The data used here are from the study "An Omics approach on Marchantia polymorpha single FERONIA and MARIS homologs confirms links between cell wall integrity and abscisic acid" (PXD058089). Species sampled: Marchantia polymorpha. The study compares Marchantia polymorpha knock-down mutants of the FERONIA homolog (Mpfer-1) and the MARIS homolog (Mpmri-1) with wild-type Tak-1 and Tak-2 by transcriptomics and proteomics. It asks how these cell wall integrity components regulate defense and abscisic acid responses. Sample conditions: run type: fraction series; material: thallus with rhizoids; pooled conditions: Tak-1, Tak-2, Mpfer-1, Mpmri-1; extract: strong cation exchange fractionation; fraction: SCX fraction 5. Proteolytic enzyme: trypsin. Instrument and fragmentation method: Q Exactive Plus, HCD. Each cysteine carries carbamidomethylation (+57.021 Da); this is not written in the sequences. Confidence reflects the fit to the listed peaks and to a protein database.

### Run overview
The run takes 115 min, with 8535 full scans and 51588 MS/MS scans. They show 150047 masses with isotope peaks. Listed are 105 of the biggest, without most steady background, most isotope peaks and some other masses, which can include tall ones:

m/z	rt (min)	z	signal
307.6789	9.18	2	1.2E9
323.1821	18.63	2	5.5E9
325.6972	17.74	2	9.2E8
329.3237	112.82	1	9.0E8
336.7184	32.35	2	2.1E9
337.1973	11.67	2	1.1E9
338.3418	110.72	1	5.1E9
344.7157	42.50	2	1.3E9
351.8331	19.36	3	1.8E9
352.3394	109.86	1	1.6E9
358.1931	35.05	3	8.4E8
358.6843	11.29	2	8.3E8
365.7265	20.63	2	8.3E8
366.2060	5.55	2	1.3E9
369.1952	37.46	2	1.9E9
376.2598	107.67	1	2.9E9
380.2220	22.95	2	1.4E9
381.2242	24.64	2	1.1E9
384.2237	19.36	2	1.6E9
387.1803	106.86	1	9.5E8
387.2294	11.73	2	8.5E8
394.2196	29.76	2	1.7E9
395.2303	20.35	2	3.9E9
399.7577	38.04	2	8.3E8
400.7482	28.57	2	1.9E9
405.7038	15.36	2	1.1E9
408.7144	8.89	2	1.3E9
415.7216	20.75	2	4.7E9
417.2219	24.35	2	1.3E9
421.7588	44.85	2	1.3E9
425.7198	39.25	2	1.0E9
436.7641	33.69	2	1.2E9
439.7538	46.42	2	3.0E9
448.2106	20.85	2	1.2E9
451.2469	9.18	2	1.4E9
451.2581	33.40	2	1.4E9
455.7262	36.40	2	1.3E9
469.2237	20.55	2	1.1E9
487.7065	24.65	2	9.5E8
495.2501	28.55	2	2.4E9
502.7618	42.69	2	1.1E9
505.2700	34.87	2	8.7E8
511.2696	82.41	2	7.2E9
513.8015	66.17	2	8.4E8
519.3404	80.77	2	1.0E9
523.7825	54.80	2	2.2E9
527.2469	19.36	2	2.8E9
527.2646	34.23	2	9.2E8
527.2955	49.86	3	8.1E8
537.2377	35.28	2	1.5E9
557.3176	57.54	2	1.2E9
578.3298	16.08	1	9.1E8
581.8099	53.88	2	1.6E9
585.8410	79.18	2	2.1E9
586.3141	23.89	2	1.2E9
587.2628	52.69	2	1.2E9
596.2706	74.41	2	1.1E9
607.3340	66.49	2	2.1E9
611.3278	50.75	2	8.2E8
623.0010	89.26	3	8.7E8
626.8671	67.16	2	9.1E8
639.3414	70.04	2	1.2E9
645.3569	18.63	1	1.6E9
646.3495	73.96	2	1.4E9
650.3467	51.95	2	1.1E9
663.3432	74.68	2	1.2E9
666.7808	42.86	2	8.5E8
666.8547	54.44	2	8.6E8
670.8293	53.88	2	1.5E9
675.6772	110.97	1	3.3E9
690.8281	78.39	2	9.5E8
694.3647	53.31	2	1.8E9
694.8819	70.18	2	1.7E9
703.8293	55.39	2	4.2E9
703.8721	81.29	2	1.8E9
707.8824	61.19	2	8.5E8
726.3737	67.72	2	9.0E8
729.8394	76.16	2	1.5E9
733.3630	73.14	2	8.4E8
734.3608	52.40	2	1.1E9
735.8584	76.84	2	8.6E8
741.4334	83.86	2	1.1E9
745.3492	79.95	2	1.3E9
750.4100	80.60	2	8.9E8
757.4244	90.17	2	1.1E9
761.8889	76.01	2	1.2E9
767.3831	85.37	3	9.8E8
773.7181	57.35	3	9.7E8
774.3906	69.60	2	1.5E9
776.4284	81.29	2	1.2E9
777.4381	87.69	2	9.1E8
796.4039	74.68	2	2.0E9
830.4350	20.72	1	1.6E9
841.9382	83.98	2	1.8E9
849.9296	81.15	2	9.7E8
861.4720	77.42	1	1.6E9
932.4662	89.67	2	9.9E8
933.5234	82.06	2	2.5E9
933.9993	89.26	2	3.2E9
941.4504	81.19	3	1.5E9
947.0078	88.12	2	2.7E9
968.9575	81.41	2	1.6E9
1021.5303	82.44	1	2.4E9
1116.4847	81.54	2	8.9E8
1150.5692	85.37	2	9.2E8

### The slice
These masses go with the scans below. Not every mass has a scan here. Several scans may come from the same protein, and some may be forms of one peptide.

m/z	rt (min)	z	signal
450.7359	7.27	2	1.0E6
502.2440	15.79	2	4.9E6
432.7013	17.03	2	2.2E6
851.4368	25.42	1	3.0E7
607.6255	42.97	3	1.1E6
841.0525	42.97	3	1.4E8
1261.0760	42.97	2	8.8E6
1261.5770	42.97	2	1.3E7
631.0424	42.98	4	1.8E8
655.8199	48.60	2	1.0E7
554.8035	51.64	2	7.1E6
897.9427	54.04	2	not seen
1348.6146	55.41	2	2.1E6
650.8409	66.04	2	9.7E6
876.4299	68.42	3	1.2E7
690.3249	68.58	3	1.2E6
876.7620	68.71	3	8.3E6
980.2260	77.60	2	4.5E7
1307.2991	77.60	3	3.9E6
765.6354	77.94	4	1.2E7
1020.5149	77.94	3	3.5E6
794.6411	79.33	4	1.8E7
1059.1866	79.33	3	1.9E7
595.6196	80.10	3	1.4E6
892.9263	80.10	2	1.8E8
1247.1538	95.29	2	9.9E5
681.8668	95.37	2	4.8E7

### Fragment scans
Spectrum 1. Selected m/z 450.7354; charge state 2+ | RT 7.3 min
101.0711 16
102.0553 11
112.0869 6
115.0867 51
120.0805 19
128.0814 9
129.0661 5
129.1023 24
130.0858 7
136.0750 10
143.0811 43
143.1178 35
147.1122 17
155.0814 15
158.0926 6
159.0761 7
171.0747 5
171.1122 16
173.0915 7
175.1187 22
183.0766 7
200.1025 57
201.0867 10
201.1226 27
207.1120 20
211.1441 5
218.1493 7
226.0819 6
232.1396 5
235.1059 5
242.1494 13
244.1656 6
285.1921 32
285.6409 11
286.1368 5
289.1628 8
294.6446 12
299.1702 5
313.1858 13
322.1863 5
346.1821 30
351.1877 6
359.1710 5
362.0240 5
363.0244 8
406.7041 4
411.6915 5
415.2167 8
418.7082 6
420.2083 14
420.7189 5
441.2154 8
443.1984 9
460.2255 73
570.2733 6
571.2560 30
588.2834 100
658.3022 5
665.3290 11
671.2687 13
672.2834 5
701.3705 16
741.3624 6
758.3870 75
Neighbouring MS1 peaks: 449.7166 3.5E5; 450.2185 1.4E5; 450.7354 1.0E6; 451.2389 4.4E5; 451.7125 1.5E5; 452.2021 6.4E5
Fragment matches: 175.1187 y1, 232.1396 y2, 289.1628 y3, 346.1821 y4, 460.2255 y5, 588.2834 y6, 294.6446 y6^2, 701.3705 y7, 351.1877 y7^2, 758.3870 y8, 415.2167 y9^2, 143.0811 b2, 200.1025 b3, 313.1858 b4, 158.0926 y1-17, 443.1984 y5-17, 571.2560 y6-17, 741.3624 y8-17, 406.7041 y9-17^2, 115.0867 a2, 285.1921 a4, 129.0661 internal-AG, 143.1178 internal-GL-28, 171.1122 internal-GL, 242.1494 internal-LQ, 299.1702 internal-GLQ, 101.0711 immonium Q, 112.0869 immonium R-17
Possible peptides:
1) AAGLQNGGGR: very high, 99%

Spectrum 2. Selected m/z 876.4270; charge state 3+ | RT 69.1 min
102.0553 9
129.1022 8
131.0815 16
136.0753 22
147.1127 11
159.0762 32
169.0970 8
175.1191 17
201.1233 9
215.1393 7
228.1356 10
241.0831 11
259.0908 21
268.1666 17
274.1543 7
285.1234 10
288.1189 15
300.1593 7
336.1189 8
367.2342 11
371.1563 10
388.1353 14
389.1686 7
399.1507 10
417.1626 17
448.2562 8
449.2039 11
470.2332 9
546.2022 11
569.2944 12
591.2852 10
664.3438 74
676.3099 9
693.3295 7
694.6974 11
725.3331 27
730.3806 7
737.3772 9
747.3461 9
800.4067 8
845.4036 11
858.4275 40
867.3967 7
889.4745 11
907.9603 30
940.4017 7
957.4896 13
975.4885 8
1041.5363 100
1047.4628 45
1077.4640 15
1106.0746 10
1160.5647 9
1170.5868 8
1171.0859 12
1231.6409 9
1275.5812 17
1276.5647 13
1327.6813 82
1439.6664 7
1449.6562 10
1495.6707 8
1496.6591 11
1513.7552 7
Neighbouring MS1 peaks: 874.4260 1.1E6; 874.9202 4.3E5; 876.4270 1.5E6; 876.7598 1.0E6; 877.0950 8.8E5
Fragment matches: 147.1127 y1, 1327.6813 y12, 664.3438 y12^2, 858.4275 y16^2, 907.9603 y17^2, 957.4896 y18^2, 1041.5363 y20^2, 1106.0746 y21^2, 1170.5868 y22^2, 159.0762 b2, 288.1189 b3, 417.1626 b4, 546.2022 b5, 129.1022 y1-18, 399.1507 b4-18, 131.0815 a2, 389.1686 a4, 169.0970 internal-PA, 241.0831 internal-EE-18, 259.0908 internal-EE, 268.1666 internal-PAV, 367.2342 internal-PAVV, 388.1353 internal-EEE, 569.2944 internal-PAVVSD, 102.0553 immonium E, 1171.0859 y22^2 13C
Possible peptides:
1) SAEEEPAVVSDSVPPTTEAARDEIK: high, 90%

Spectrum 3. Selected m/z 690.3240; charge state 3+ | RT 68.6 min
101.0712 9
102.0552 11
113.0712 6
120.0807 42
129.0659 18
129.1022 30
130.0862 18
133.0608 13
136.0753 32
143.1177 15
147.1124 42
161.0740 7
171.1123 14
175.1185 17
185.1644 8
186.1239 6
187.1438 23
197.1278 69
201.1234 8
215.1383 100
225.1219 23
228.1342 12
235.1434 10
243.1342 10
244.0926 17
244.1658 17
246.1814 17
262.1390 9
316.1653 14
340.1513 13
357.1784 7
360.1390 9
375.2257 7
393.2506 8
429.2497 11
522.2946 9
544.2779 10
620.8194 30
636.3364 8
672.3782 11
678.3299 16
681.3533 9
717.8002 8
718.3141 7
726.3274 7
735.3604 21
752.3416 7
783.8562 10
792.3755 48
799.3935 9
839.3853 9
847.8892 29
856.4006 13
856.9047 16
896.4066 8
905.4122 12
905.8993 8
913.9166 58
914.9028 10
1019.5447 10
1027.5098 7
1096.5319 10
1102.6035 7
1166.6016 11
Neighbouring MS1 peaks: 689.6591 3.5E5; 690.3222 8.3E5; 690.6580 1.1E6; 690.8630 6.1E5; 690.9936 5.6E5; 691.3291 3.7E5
Fragment matches: 147.1124 y1, 246.1814 y2, 393.2506 y3, 197.1278 y3^2, 522.2946 y4, 636.3364 y5, 799.3935 y6, 1027.5098 y8, 620.8194 y10^2, 678.3299 y11^2, 735.3604 y12^2, 792.3755 y13^2, 856.4006 y14^2, 913.9166 y15^2, 243.1342 b2, 129.1022 y1-18, 130.0862 y1-17, 896.4066 y7-18, 783.8562 y13-17^2, 847.8892 y14-17^2, 905.4122 y15-17^2, 225.1219 b2-18, 340.1513 b3-18, 102.0552 a1, 215.1383 a2, 244.0926 internal-DQ, 357.1784 internal-IDQ, 101.0712 immonium Q, 120.0807 immonium F, 136.0753 immonium Y, 856.9047 y14^2 13C
Possible peptides:
1) EIDQNNDGRIDYNEFVK: very high, 99%

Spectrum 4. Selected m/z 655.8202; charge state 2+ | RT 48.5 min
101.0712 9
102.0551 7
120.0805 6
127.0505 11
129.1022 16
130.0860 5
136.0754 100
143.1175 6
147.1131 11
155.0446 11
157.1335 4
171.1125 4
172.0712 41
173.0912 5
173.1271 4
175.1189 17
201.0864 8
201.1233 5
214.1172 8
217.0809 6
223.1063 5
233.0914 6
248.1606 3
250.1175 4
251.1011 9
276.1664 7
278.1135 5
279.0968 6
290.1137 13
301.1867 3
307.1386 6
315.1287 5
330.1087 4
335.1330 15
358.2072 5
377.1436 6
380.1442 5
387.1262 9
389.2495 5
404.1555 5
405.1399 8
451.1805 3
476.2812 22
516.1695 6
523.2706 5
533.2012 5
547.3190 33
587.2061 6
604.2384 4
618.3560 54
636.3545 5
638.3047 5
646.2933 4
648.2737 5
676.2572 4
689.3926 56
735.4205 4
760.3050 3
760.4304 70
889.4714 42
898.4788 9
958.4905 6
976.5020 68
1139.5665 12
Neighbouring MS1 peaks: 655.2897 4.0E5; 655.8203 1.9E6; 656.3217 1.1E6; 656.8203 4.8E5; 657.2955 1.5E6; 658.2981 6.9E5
Fragment matches: 175.1189 y1, 276.1664 y2, 389.2495 y3, 476.2812 y4, 547.3190 y5, 618.3560 y6, 689.3926 y7, 760.4304 y8, 889.4714 y9, 976.5020 y10, 1139.5665 y11, 172.0712 b2, 335.1330 b3, 958.4905 y10-18, 155.0446 b2-17, 404.1555 b4-18, 405.1399 b4-17, 533.2012 b5-18, 604.2384 b6-18, 676.2572 b7-17, 307.1386 a3, 173.0912 internal-EA-28, 173.1271 internal-SL-28, 201.0864 internal-EA, 201.1233 internal-SL, 214.1172 internal-AAA, 217.0809 internal-SE, 223.1063 internal-YS-28, 233.0914 internal-YS-18, 250.1175 internal-NY-28, 251.1011 internal-YS, 278.1135 internal-NY, 380.1442 internal-YSE, 451.1805 internal-YSEA, 102.0551 immonium E, 136.0754 immonium Y
Possible peptides:
1) GNYSEAAAASLTR: very high, 99%

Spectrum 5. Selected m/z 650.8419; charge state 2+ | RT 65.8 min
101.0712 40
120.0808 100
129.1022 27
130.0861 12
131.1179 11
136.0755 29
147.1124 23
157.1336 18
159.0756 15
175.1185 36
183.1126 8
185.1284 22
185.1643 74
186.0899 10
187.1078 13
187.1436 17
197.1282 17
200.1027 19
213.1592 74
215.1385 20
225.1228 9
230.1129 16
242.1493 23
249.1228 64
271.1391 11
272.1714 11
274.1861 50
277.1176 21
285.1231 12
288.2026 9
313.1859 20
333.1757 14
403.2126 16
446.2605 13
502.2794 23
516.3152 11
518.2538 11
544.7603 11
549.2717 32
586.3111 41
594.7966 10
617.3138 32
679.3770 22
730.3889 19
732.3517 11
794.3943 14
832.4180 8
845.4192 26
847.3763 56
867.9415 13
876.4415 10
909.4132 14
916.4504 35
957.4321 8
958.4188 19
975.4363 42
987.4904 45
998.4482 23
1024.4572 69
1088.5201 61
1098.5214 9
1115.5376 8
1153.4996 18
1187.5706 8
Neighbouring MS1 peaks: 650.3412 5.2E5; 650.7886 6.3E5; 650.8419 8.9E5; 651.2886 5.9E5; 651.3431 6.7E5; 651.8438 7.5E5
Fragment matches: 175.1185 y1, 274.1861 y2, 518.2538 y4, 732.3517 y6, 847.3763 y7, 975.4363 y8, 1088.5201 y9, 544.7603 y9^2, 213.1592 b2, 957.4321 y8-18, 958.4188 y8-17, 185.1643 a2, 101.0712 immonium Q
Possible peptides:
1) LVLQDDVEDVR: very high, 99%

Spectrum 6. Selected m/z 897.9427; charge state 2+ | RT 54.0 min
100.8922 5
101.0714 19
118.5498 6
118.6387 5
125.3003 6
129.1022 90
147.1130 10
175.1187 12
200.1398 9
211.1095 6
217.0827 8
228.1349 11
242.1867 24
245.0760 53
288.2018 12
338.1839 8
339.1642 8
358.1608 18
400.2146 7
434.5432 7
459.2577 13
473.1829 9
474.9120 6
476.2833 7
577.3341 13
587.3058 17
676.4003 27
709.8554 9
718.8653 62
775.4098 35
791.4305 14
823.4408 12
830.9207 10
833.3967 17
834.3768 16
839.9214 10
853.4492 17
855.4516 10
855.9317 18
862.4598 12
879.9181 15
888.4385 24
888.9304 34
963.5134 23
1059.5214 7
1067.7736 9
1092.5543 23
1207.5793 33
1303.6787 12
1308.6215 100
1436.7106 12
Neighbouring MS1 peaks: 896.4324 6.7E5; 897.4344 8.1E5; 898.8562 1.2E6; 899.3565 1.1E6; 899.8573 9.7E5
Fragment matches: 175.1187 y1, 476.2833 y4, 577.3341 y5, 676.4003 y6, 791.4305 y7, 862.4598 y8, 963.5134 y9, 1092.5543 y10, 1207.5793 y11, 1308.6215 y12, 1436.7106 y13, 718.8653 y13^2, 775.4098 y14^2, 839.9214 y15^2, 245.0760 b2, 358.1608 b3, 587.3058 b5, 459.2577 y4-17, 709.8554 y13-18^2, 830.9207 y15-18^2, 217.0827 a2, 888.4385 parent-18^2, 888.9304 parent-17^2, 242.1867 internal-IK
Possible peptides:
1) DEIKTDETADVTTLSR with an M+1 precursor: very high, 99%

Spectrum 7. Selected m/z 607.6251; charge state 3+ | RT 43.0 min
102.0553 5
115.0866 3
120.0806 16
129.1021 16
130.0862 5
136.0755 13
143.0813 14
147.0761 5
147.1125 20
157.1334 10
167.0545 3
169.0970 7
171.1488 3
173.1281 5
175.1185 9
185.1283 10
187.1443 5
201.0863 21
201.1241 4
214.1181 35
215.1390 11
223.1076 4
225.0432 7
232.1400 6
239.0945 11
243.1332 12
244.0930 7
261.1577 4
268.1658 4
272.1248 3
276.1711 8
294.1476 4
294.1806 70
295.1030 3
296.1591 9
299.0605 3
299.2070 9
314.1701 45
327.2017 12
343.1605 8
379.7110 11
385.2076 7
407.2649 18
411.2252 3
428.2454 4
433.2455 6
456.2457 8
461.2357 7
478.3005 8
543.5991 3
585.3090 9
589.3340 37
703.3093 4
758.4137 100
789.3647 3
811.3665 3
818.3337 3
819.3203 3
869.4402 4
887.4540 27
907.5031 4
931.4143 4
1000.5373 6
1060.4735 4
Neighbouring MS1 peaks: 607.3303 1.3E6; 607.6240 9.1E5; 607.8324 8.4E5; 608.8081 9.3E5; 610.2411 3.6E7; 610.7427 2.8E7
Fragment matches: 175.1185 y1, 232.1400 y2, 703.3093 y6, 818.3337 y7, 931.4143 y8, 1060.4735 y9, 789.3647 y13^2, 243.1332 b2, 215.1390 a2, 102.0553 immonium E
Possible peptides:
1) IEEM[Oxidation]LKEIDQNNDGR with an M+1 precursor: moderate, 70%

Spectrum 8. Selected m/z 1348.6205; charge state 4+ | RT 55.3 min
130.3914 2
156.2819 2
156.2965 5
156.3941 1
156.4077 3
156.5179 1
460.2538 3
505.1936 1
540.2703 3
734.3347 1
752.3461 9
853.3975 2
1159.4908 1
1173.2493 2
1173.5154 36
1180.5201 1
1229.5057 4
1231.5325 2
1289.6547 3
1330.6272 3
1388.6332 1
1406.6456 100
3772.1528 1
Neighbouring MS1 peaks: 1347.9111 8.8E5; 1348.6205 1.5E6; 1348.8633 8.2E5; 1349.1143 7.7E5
Fragment matches: -
Possible peptides: unidentified

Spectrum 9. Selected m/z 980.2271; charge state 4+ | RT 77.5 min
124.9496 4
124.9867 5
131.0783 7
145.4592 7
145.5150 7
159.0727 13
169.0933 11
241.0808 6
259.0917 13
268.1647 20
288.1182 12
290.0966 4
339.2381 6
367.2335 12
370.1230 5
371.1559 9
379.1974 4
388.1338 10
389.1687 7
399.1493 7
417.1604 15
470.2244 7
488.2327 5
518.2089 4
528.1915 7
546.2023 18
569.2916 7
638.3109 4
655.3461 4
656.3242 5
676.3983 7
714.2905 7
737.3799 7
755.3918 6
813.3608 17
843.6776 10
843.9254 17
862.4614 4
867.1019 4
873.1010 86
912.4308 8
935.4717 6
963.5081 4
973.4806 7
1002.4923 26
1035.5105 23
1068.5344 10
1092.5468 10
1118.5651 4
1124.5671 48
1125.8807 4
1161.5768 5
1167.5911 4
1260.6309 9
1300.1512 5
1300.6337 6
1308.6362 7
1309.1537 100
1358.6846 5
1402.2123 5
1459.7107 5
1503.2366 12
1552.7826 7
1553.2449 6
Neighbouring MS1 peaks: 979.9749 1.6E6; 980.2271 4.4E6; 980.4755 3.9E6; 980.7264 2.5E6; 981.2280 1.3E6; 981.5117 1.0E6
Fragment matches: 676.3983 y6, 862.4614 y8, 963.5081 y9, 1092.5468 y10, 1308.6362 y12, 1161.5768 y21^2, 1260.6309 y23^2, 1309.1537 y24^2, 873.1010 y24^3, 1358.6846 y25^2, 1402.2123 y26^2, 1459.7107 y27^2, 973.4806 y27^3, 1503.2366 y28^2, 1002.4923 y28^3, 1552.7826 y29^2, 1035.5105 y29^3, 1068.5344 y30^3, 1124.5671 y32^3, 1167.5911 y33^3, 288.1182 b3, 417.1604 b4, 546.2023 b5, 714.2905 b7, 813.3608 b8, 912.4308 b9, 1300.1512 y24-18^2, 1300.6337 y24-17^2, 399.1493 b4-18, 528.1915 b5-18, 389.1687 a4, 518.2089 a5, 241.0808 internal-EE-18, 259.0917 internal-EE, 268.1647 internal-PAV, 290.0966 internal-SDS, 367.2335 internal-PAVV, 370.1230 internal-EEE-18, 388.1338 internal-EEE, 569.2916 internal-PAVVSD
Possible peptides:
1) SAEEEPAVVSDSVPPTTEAARDEIKTDETADVTTLSR with an M+1 precursor: high, 90%

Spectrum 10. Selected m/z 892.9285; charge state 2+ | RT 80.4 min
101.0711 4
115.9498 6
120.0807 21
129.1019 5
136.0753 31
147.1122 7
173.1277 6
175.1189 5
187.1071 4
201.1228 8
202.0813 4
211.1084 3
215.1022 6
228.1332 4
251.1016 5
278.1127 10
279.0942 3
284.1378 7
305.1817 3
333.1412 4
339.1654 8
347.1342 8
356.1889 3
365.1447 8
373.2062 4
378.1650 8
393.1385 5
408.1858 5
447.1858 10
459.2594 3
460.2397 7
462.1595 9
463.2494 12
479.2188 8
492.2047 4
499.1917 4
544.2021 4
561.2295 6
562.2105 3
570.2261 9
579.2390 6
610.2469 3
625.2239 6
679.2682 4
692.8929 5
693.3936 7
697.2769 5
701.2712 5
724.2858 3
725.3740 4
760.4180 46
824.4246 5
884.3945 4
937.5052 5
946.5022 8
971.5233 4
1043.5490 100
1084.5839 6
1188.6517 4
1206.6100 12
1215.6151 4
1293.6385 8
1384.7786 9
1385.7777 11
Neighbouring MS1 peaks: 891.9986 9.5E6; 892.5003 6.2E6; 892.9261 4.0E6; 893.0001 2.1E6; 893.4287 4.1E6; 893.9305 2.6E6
Fragment matches: 147.1122 y1, 305.1817 y3, 463.2494 y5, 760.4180 y8, 946.5022 y9, 1043.5490 y10, 1206.6100 y11, 1293.6385 y12, 215.1022 b2, 378.1650 b3, 492.2047 b4, 579.2390 b5, 129.1019 y1-18, 201.1228 y2-17, 561.2295 b5-18, 562.2105 b5-17, 724.2858 b6-18, 187.1071 a2, 202.0813 internal-NS, 251.1016 internal-SY, 278.1127 internal-YN, 279.0942 internal-DY, 284.1378 internal-PW, 347.1342 internal-YNS-18, 365.1447 internal-YNS, 393.1385 internal-DYN, 136.0753 immonium Y
Possible peptides:
1) VDYNSYPWPSISASAK: very high, 99%

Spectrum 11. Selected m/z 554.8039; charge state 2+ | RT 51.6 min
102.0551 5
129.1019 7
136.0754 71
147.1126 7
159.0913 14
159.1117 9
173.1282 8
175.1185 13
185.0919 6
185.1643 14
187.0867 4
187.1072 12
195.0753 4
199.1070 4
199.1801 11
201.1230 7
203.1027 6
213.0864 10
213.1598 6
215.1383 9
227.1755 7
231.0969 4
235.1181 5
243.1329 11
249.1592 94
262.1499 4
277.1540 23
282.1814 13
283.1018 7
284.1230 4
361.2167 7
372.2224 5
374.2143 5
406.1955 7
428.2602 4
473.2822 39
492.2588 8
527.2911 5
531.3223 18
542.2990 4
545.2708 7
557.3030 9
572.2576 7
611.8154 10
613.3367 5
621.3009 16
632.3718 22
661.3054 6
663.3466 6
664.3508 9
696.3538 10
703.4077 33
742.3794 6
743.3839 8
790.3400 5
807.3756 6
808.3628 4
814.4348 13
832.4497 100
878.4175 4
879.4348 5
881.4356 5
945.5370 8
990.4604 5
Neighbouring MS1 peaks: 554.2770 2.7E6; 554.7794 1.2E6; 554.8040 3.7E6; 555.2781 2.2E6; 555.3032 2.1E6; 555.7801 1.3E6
Fragment matches: 175.1185 y1, 262.1499 y2, 361.2167 y3, 531.3223 y5, 632.3718 y6, 703.4077 y7, 832.4497 y8, 945.5370 y9, 277.1540 b2, 406.1955 b3, 814.4348 y8-18, 249.1592 a2, 159.1117 internal-VS-28, 185.1643 internal-IV-28, 187.1072 internal-VS, 213.1598 internal-IV, 215.1383 internal-IE-28, 243.1329 internal-IE, 102.0551 immonium E, 136.0754 immonium Y
Possible peptides:
1) YIEATGIVSR: very high, 99%

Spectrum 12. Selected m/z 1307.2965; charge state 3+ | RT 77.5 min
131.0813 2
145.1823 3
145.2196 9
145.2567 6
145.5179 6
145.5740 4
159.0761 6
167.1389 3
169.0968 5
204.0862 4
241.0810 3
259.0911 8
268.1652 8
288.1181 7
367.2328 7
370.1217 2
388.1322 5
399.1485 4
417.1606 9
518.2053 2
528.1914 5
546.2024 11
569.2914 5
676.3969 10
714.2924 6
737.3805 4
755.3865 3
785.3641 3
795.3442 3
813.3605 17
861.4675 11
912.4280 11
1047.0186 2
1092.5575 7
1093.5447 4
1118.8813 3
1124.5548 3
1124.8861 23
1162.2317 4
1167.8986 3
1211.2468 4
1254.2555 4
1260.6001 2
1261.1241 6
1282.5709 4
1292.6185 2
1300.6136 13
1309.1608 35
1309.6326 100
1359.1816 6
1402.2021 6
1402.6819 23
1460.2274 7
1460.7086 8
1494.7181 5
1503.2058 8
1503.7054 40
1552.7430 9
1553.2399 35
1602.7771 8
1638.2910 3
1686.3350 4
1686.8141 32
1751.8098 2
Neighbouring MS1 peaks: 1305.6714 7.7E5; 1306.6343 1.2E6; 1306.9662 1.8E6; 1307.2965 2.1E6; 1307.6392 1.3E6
Fragment matches: 676.3969 y6, 1092.5575 y10, 1260.6001 y23^2, 1309.1608 y24^2, 1402.2021 y26^2, 1503.2058 y28^2, 1552.7430 y29^2, 1686.3350 y32^2, 159.0761 b2, 288.1181 b3, 417.1606 b4, 546.2024 b5, 714.2924 b7, 813.3605 b8, 912.4280 b9, 1494.7181 b15, 399.1485 b4-18, 528.1914 b5-18, 795.3442 b8-18, 1282.5709 b13-18, 131.0813 a2, 518.2053 a5, 785.3641 a8, 268.1652 internal-PAV, 367.2328 internal-PAVV, 370.1217 internal-EEE-18, 388.1322 internal-EEE, 569.2914 internal-PAVVSD, 1503.7054 y28^2 13C, 1553.2399 y29^2 13C
Possible peptides:
1) SAEEEPAVVSDSVPPTTEAARDEIKTDETADVTTLSR with an M+3 precursor: high, 90%

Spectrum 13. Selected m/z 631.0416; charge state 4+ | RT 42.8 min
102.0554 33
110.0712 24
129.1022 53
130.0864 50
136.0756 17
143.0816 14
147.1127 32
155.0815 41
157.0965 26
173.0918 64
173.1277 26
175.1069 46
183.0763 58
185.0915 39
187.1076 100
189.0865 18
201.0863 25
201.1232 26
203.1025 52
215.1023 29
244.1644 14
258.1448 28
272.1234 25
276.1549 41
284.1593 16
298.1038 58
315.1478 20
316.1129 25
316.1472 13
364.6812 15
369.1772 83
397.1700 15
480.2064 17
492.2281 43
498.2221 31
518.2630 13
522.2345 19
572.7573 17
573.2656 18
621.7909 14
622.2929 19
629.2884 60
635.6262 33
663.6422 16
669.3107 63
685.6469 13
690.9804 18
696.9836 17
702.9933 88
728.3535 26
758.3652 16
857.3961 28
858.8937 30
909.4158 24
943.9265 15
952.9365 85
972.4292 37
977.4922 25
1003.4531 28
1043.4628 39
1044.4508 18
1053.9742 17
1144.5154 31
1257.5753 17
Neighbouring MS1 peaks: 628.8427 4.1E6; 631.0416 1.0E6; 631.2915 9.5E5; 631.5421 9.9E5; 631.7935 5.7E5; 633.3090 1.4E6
Fragment matches: 147.1127 y1, 276.1549 y2, 203.1025 y3^2, 492.2281 y4, 629.2884 y5, 315.1478 y5^2, 728.3535 y6, 364.6812 y6^2, 857.3961 y7, 972.4292 y8, 1043.4628 y9, 522.2345 y9^2, 1144.5154 y10, 572.7573 y10^2, 1257.5753 y11, 858.8937 y15^2, 909.4158 y16^2, 952.9365 y17^2, 635.6262 y17^3, 1003.4531 y18^2, 669.3107 y18^3, 1053.9742 y19^2, 702.9933 y19^3, 201.0863 b2, 316.1129 b3, 129.1022 y1-18, 130.0864 y1-17, 258.1448 y2-18, 943.9265 y17-18^2, 183.0763 b2-18, 298.1038 b3-18, 397.1700 b4-18, 498.2221 b5-18, 102.0554 a1, 173.0918 a2, 173.1277 internal-VT-28, 187.1076 internal-DV-28, 189.0865 internal-TS, 201.1232 internal-VT, 215.1023 internal-DV, 316.1472 internal-DVT, 110.0712 immonium H
Possible peptides:
1) EADVTTSTSDKELTADEVHSEEK: very high, 99%

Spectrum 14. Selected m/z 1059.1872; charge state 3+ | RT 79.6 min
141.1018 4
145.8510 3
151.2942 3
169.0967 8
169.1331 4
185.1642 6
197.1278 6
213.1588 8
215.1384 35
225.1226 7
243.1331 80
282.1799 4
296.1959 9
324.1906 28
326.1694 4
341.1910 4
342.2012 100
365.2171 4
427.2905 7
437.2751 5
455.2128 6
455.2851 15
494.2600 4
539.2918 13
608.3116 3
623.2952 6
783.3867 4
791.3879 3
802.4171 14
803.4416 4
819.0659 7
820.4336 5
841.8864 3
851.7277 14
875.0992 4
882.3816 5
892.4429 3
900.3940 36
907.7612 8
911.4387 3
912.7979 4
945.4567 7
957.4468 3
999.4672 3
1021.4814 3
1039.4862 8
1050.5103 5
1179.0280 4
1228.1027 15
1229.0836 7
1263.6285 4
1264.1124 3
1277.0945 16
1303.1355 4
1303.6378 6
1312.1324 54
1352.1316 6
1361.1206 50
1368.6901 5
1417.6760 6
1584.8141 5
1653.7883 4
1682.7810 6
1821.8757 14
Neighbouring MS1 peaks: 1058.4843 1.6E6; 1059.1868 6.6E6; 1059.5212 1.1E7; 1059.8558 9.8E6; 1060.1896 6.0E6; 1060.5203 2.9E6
Fragment matches: 341.1910 y3, 539.2918 y5, 900.3940 y8, 999.4672 y9, 1682.7810 y15, 841.8864 y15^2, 1179.0280 y21^2, 1277.0945 y23^2, 1361.1206 y25^2, 1417.6760 y26^2, 945.4567 y26^3, 243.1331 b2, 342.2012 b3, 455.2851 b4, 608.3116 y6-98, 802.4171 y8-98, 882.3816 y8-18, 1228.1027 y23-98^2, 1263.6285 y24-98^2, 1312.1324 y25-98^2, 1352.1316 y25-18^2, 1368.6901 y26-98^2, 225.1226 b2-18, 324.1906 b3-18, 437.2751 b4-18, 215.1384 a2, 427.2905 a4, 141.1018 internal-PA-28, 169.0967 internal-PA, 169.1331 internal-PV-28, 185.1642 internal-IV-28, 197.1278 internal-PV, 213.1588 internal-IV, 282.1799 internal-LPA, 326.1694 internal-PVE, 365.2171 internal-PAPV, 455.2128 internal-PVEE, 494.2600 internal-PAPVE
Possible peptides:
1) EIVLPAPVEESVTEPEAEKEVPPS[Phospho]PTHGK: high, 90%

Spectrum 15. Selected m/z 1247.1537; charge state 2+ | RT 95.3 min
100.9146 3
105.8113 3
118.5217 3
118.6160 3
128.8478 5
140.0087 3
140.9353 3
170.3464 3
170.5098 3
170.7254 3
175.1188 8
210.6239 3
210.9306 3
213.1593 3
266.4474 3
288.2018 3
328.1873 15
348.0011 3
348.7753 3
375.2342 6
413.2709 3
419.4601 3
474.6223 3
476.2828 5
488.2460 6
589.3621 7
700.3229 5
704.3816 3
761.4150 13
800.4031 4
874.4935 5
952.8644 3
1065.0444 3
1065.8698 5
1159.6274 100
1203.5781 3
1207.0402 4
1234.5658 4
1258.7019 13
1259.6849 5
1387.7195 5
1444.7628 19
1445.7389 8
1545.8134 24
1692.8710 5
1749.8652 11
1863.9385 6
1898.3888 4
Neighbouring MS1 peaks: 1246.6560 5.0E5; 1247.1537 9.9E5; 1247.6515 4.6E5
Fragment matches: -
Possible peptides: none found

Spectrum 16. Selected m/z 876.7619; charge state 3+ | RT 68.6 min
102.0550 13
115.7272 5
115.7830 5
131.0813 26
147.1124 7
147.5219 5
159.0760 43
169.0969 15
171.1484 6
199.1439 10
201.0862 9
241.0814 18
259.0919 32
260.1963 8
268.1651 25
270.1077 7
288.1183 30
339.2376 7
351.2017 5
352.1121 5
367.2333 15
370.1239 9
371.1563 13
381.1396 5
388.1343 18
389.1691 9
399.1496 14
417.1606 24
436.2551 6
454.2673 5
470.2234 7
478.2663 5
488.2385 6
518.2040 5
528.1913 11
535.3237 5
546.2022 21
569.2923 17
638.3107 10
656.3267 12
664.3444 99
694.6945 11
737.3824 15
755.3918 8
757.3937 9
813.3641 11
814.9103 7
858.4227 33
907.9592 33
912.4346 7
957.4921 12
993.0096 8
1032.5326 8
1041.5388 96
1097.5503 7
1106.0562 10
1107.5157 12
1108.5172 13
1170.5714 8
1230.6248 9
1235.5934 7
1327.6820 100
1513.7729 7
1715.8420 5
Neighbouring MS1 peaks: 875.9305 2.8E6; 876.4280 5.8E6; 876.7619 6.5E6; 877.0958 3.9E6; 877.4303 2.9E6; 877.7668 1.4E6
Fragment matches: 147.1124 y1, 260.1963 y2, 1032.5326 y9, 1230.6248 y11, 1327.6820 y12, 664.3444 y12^2, 1513.7729 y14, 757.3937 y14^2, 814.9103 y15^2, 1715.8420 y16, 858.4227 y16^2, 907.9592 y17^2, 957.4921 y18^2, 993.0096 y19^2, 1041.5388 y20^2, 1106.0562 y21^2, 1170.5714 y22^2, 159.0760 b2, 288.1183 b3, 417.1606 b4, 546.2022 b5, 813.3641 b8, 912.4346 b9, 1097.5503 y21-17^2, 270.1077 b3-18, 399.1496 b4-18, 528.1913 b5-18, 131.0813 a2, 518.2040 a5, 169.0969 internal-PA, 171.1484 internal-VV-28, 199.1439 internal-VV, 201.0862 internal-AE, 241.0814 internal-EE-18, 259.0919 internal-EE, 268.1651 internal-PAV, 367.2333 internal-PAVV, 370.1239 internal-EEE-18, 388.1343 internal-EEE, 454.2673 internal-PAVVS, 569.2923 internal-PAVVSD, 102.0550 immonium E
Possible peptides:
1) SAEEEPAVVSDSVPPTTEAARDEIK with an M+1 precursor: very high, 99%

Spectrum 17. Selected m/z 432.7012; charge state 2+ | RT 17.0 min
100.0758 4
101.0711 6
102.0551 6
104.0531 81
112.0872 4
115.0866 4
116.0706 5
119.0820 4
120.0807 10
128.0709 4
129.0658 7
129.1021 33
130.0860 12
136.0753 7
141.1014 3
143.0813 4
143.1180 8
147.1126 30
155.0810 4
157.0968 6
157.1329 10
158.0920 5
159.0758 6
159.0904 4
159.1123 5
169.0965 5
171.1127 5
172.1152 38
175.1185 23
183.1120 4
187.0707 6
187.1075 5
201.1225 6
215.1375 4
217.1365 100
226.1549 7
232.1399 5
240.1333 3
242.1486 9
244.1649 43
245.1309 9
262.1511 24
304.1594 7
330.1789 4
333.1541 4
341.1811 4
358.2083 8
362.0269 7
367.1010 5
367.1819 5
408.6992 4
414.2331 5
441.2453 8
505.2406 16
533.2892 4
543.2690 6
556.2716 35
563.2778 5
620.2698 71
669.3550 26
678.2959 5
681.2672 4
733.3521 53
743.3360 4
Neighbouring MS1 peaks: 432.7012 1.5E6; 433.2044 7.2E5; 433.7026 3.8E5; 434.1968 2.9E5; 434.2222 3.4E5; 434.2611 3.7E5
Fragment matches: 147.1126 y1, 244.1649 y2, 358.2083 y3, 505.2406 y4, 620.2698 y5, 733.3521 y6, 367.1819 y6^2, 245.1309 b2, 129.1021 y1-18, 130.0860 y1-17, 226.1549 y2-18, 341.1811 y3-17, 441.2453 y4-64, 556.2716 y5-64, 669.3550 y6-64, 217.1365 a2, 104.0531 immonium M
Possible peptides:
1) MLDM[Oxidation]NPK: very high, 99%

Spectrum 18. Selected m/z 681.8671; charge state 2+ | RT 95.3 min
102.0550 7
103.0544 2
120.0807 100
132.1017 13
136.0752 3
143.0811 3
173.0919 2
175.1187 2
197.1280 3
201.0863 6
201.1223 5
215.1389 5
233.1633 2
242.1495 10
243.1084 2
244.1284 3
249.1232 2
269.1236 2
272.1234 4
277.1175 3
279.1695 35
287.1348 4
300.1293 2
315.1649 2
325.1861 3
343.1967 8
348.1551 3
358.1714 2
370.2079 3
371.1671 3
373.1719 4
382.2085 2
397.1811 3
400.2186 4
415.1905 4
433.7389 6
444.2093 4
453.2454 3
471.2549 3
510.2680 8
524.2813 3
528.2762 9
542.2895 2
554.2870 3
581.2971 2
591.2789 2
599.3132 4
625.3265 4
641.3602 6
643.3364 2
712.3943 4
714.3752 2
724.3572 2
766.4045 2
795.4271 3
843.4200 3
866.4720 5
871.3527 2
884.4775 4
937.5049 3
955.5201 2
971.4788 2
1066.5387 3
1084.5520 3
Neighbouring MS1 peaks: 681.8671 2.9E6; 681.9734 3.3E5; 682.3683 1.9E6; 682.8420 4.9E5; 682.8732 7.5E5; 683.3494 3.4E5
Fragment matches: -
Possible peptides: unidentified

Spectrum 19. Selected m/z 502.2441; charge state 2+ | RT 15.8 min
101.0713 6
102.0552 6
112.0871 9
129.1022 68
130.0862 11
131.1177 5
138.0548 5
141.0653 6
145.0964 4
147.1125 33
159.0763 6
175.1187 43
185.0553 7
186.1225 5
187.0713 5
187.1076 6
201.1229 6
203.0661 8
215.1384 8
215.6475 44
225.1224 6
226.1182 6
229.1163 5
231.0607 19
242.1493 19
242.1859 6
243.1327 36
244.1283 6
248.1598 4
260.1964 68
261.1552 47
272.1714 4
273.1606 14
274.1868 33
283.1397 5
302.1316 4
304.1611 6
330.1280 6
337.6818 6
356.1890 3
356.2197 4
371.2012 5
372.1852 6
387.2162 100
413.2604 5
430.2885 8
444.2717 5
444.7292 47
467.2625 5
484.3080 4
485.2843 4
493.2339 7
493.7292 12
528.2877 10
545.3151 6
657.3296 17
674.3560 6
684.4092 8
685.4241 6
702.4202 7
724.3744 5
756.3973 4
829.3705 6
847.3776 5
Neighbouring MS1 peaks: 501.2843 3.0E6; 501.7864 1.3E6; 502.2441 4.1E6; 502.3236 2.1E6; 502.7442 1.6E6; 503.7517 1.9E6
Fragment matches: 175.1187 y1, 430.2885 y3, 545.3151 y4, 273.1606 y4^2, 674.3560 y5, 337.6818 y5^2, 387.2162 y6^2, 444.7292 y7^2, 231.0607 b2, 330.1280 b3, 829.3705 b7, 413.2604 y3-17, 528.2877 y4-17, 657.3296 y5-17, 756.3973 y6-17, 203.0661 a2, 302.1316 a3, 493.2339 parent-18^2, 493.7292 parent-17^2, 371.2012 internal-DVR, 102.0552 immonium E, 112.0871 immonium R-17
Possible peptides:
1) DDVEDVRR: high, 95%

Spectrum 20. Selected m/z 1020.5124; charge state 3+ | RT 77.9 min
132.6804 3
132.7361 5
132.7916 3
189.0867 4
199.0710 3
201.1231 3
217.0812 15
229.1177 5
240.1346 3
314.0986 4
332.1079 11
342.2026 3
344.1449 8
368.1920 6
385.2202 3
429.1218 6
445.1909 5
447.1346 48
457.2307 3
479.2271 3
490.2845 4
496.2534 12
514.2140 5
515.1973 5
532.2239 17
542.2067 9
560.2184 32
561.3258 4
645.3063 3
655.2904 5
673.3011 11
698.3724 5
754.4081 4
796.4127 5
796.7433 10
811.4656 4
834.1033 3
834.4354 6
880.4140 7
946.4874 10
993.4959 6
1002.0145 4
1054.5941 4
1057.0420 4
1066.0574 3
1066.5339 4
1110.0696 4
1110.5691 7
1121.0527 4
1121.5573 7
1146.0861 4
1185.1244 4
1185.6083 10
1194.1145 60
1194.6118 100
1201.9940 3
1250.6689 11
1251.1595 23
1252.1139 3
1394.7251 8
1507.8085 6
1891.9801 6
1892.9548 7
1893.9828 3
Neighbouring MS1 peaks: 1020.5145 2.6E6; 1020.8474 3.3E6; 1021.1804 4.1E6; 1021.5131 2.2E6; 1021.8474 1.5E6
Fragment matches: 490.2845 y4, 561.3258 y5, 698.3724 y6, 811.4656 y7, 1054.5941 y9, 1394.7251 y12, 1507.8085 y13, 754.4081 y13^2, 1891.9801 y17, 946.4874 y17^2, 1110.0696 y20^2, 1194.1145 y22^2, 1250.6689 y23^2, 217.0812 b2, 332.1079 b3, 447.1346 b4, 560.2184 b5, 673.3011 b6, 1002.0145 y18-17^2, 1185.6083 y22-17^2, 199.0710 b2-18, 314.0986 b3-18, 429.1218 b4-18, 542.2067 b5-18, 655.2904 b6-18, 189.0867 a2, 532.2239 a5, 645.3063 a6, 201.1231 internal-DI-28, 229.1177 internal-DI, 240.1346 internal-PAA, 342.2026 internal-DIL, 344.1449 internal-DDI, 368.1920 internal-PAAQ, 445.1909 internal-TDDI, 457.2307 internal-DDIL, 496.2534 internal-PAAQQ, 1110.5691 y20^2 13C, 1194.6118 y22^2 13C
Possible peptides:
1) DTDDILPAAQQPTADLPQDKDLHATLEK: very high, 99%

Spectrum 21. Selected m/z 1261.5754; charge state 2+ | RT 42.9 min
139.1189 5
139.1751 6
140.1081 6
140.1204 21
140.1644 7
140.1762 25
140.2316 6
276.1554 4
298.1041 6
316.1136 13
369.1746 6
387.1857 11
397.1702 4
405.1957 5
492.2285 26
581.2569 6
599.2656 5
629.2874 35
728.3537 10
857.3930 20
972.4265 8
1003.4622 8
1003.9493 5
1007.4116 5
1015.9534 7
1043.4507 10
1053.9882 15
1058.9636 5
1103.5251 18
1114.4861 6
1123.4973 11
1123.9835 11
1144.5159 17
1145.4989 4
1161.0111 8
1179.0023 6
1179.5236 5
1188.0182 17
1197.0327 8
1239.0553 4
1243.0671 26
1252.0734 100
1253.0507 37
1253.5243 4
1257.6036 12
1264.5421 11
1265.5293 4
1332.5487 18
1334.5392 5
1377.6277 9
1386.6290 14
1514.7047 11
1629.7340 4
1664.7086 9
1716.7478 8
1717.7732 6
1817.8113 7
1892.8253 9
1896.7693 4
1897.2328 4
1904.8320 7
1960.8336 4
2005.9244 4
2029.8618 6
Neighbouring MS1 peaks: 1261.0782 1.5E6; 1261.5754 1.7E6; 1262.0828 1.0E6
Fragment matches: 276.1554 y2, 405.1957 y3, 492.2285 y4, 629.2874 y5, 728.3537 y6, 857.3930 y7, 972.4265 y8, 1043.4507 y9, 1144.5159 y10, 1257.6036 y11, 1386.6290 y12, 1514.7047 y13, 1629.7340 y14, 1817.8113 y16, 2005.9244 y18, 1003.4622 y18^2, 1053.9882 y19^2, 1103.5251 y20^2, 316.1136 b3, 1007.4116 b10, 1264.5421 b12, 1377.6277 b13, 1892.8253 b18, 1058.9636 b20^2, 1123.4973 b21^2, 1188.0182 b22^2, 387.1857 y3-18, 298.1041 b3-18, 397.1702 b4-18, 599.2656 b6-18, 1114.4861 b21-18^2, 1179.0023 b22-18^2, 1179.5236 b22-17^2, 1252.0734 parent-18^2
Possible peptides:
1) EADVTTSTSDKELTADEVHSEEK with an M+1 precursor: very high, 99%

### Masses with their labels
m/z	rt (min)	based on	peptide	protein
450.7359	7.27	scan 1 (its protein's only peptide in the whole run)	AAGLQNGGGR	Large ribosomal subunit protein uL11m (A0A176WPU0) (rests on one peptide)
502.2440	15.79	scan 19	DDVEDVRR	non-specific serine/threonine protein kinase (A0A176WDV6)
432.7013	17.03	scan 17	MLDM[Oxidation]NPK	non-specific serine/threonine protein kinase (A0A176WDV6)
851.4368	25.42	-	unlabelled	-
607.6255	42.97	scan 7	IEEM[Oxidation]LKEIDQNNDGR with an M+1 precursor (uncertain)	non-specific serine/threonine protein kinase (A0A176WDV6), if the peptide is right
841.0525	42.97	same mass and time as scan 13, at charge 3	EADVTTSTSDKELTADEVHSEEK	Uncharacterized protein (A0A2R6WKH0)
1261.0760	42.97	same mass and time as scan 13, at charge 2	EADVTTSTSDKELTADEVHSEEK	Uncharacterized protein (A0A2R6WKH0)
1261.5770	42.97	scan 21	EADVTTSTSDKELTADEVHSEEK with an M+1 precursor	Uncharacterized protein (A0A2R6WKH0)
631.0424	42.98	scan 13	EADVTTSTSDKELTADEVHSEEK	Uncharacterized protein (A0A2R6WKH0)
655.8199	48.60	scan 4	GNYSEAAAASLTR	non-specific serine/threonine protein kinase (A0A176WDV6)
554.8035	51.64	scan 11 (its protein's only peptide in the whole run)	YIEATGIVSR	Mitochondrial import inner membrane translocase subunit (A0A176WEP5) (rests on one peptide)
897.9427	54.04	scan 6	DEIKTDETADVTTLSR with an M+1 precursor	Uncharacterized protein (A0A2R6WKH0)
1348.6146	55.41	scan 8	unlabelled	-
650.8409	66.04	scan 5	LVLQDDVEDVR	non-specific serine/threonine protein kinase (A0A176WDV6)
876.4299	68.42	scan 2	SAEEEPAVVSDSVPPTTEAARDEIK	Uncharacterized protein (A0A2R6WKH0)
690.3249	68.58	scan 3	EIDQNNDGRIDYNEFVK	non-specific serine/threonine protein kinase (A0A176WDV6)
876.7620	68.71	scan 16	SAEEEPAVVSDSVPPTTEAARDEIK with an M+1 precursor	Uncharacterized protein (A0A2R6WKH0)
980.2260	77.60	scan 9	SAEEEPAVVSDSVPPTTEAARDEIKTDETADVTTLSR with an M+1 precursor	Uncharacterized protein (A0A2R6WKH0)
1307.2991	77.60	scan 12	SAEEEPAVVSDSVPPTTEAARDEIKTDETADVTTLSR with an M+3 precursor	Uncharacterized protein (A0A2R6WKH0)
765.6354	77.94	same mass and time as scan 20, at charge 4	DTDDILPAAQQPTADLPQDKDLHATLEK	Uncharacterized protein (A0A2R6WKH0)
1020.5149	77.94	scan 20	DTDDILPAAQQPTADLPQDKDLHATLEK	Uncharacterized protein (A0A2R6WKH0)
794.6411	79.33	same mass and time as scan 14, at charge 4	EIVLPAPVEESVTEPEAEKEVPPS[Phospho]PTHGK	Uncharacterized protein (A0A2R6WKH0)
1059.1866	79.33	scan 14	EIVLPAPVEESVTEPEAEKEVPPS[Phospho]PTHGK	Uncharacterized protein (A0A2R6WKH0)
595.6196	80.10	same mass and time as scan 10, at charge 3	VDYNSYPWPSISASAK	non-specific serine/threonine protein kinase (A0A176WDV6)
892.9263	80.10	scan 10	VDYNSYPWPSISASAK	non-specific serine/threonine protein kinase (A0A176WDV6)
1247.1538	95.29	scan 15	unlabelled	-
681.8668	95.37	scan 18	unlabelled	-

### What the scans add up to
- Scans 2, 6, 9, 12, 13, 14, 16, 20 and 21: 6 peptides of Uncharacterized protein (MARPO_0081s0068, A0A2R6WKH0). These scans cover residues 8941-8969, 9029-9051 and 9780-9844 of its 9934 residues.
- Scans 3, 4, 5, 10, 17 and 19: 6 peptides of non-specific serine/threonine protein kinase (AXG93_725s1170, A0A176WDV6). These scans cover residues 69-80, 127-139, 250-265, 271-277 and 451-467 of its 476 residues. Scan 7 may belong here too.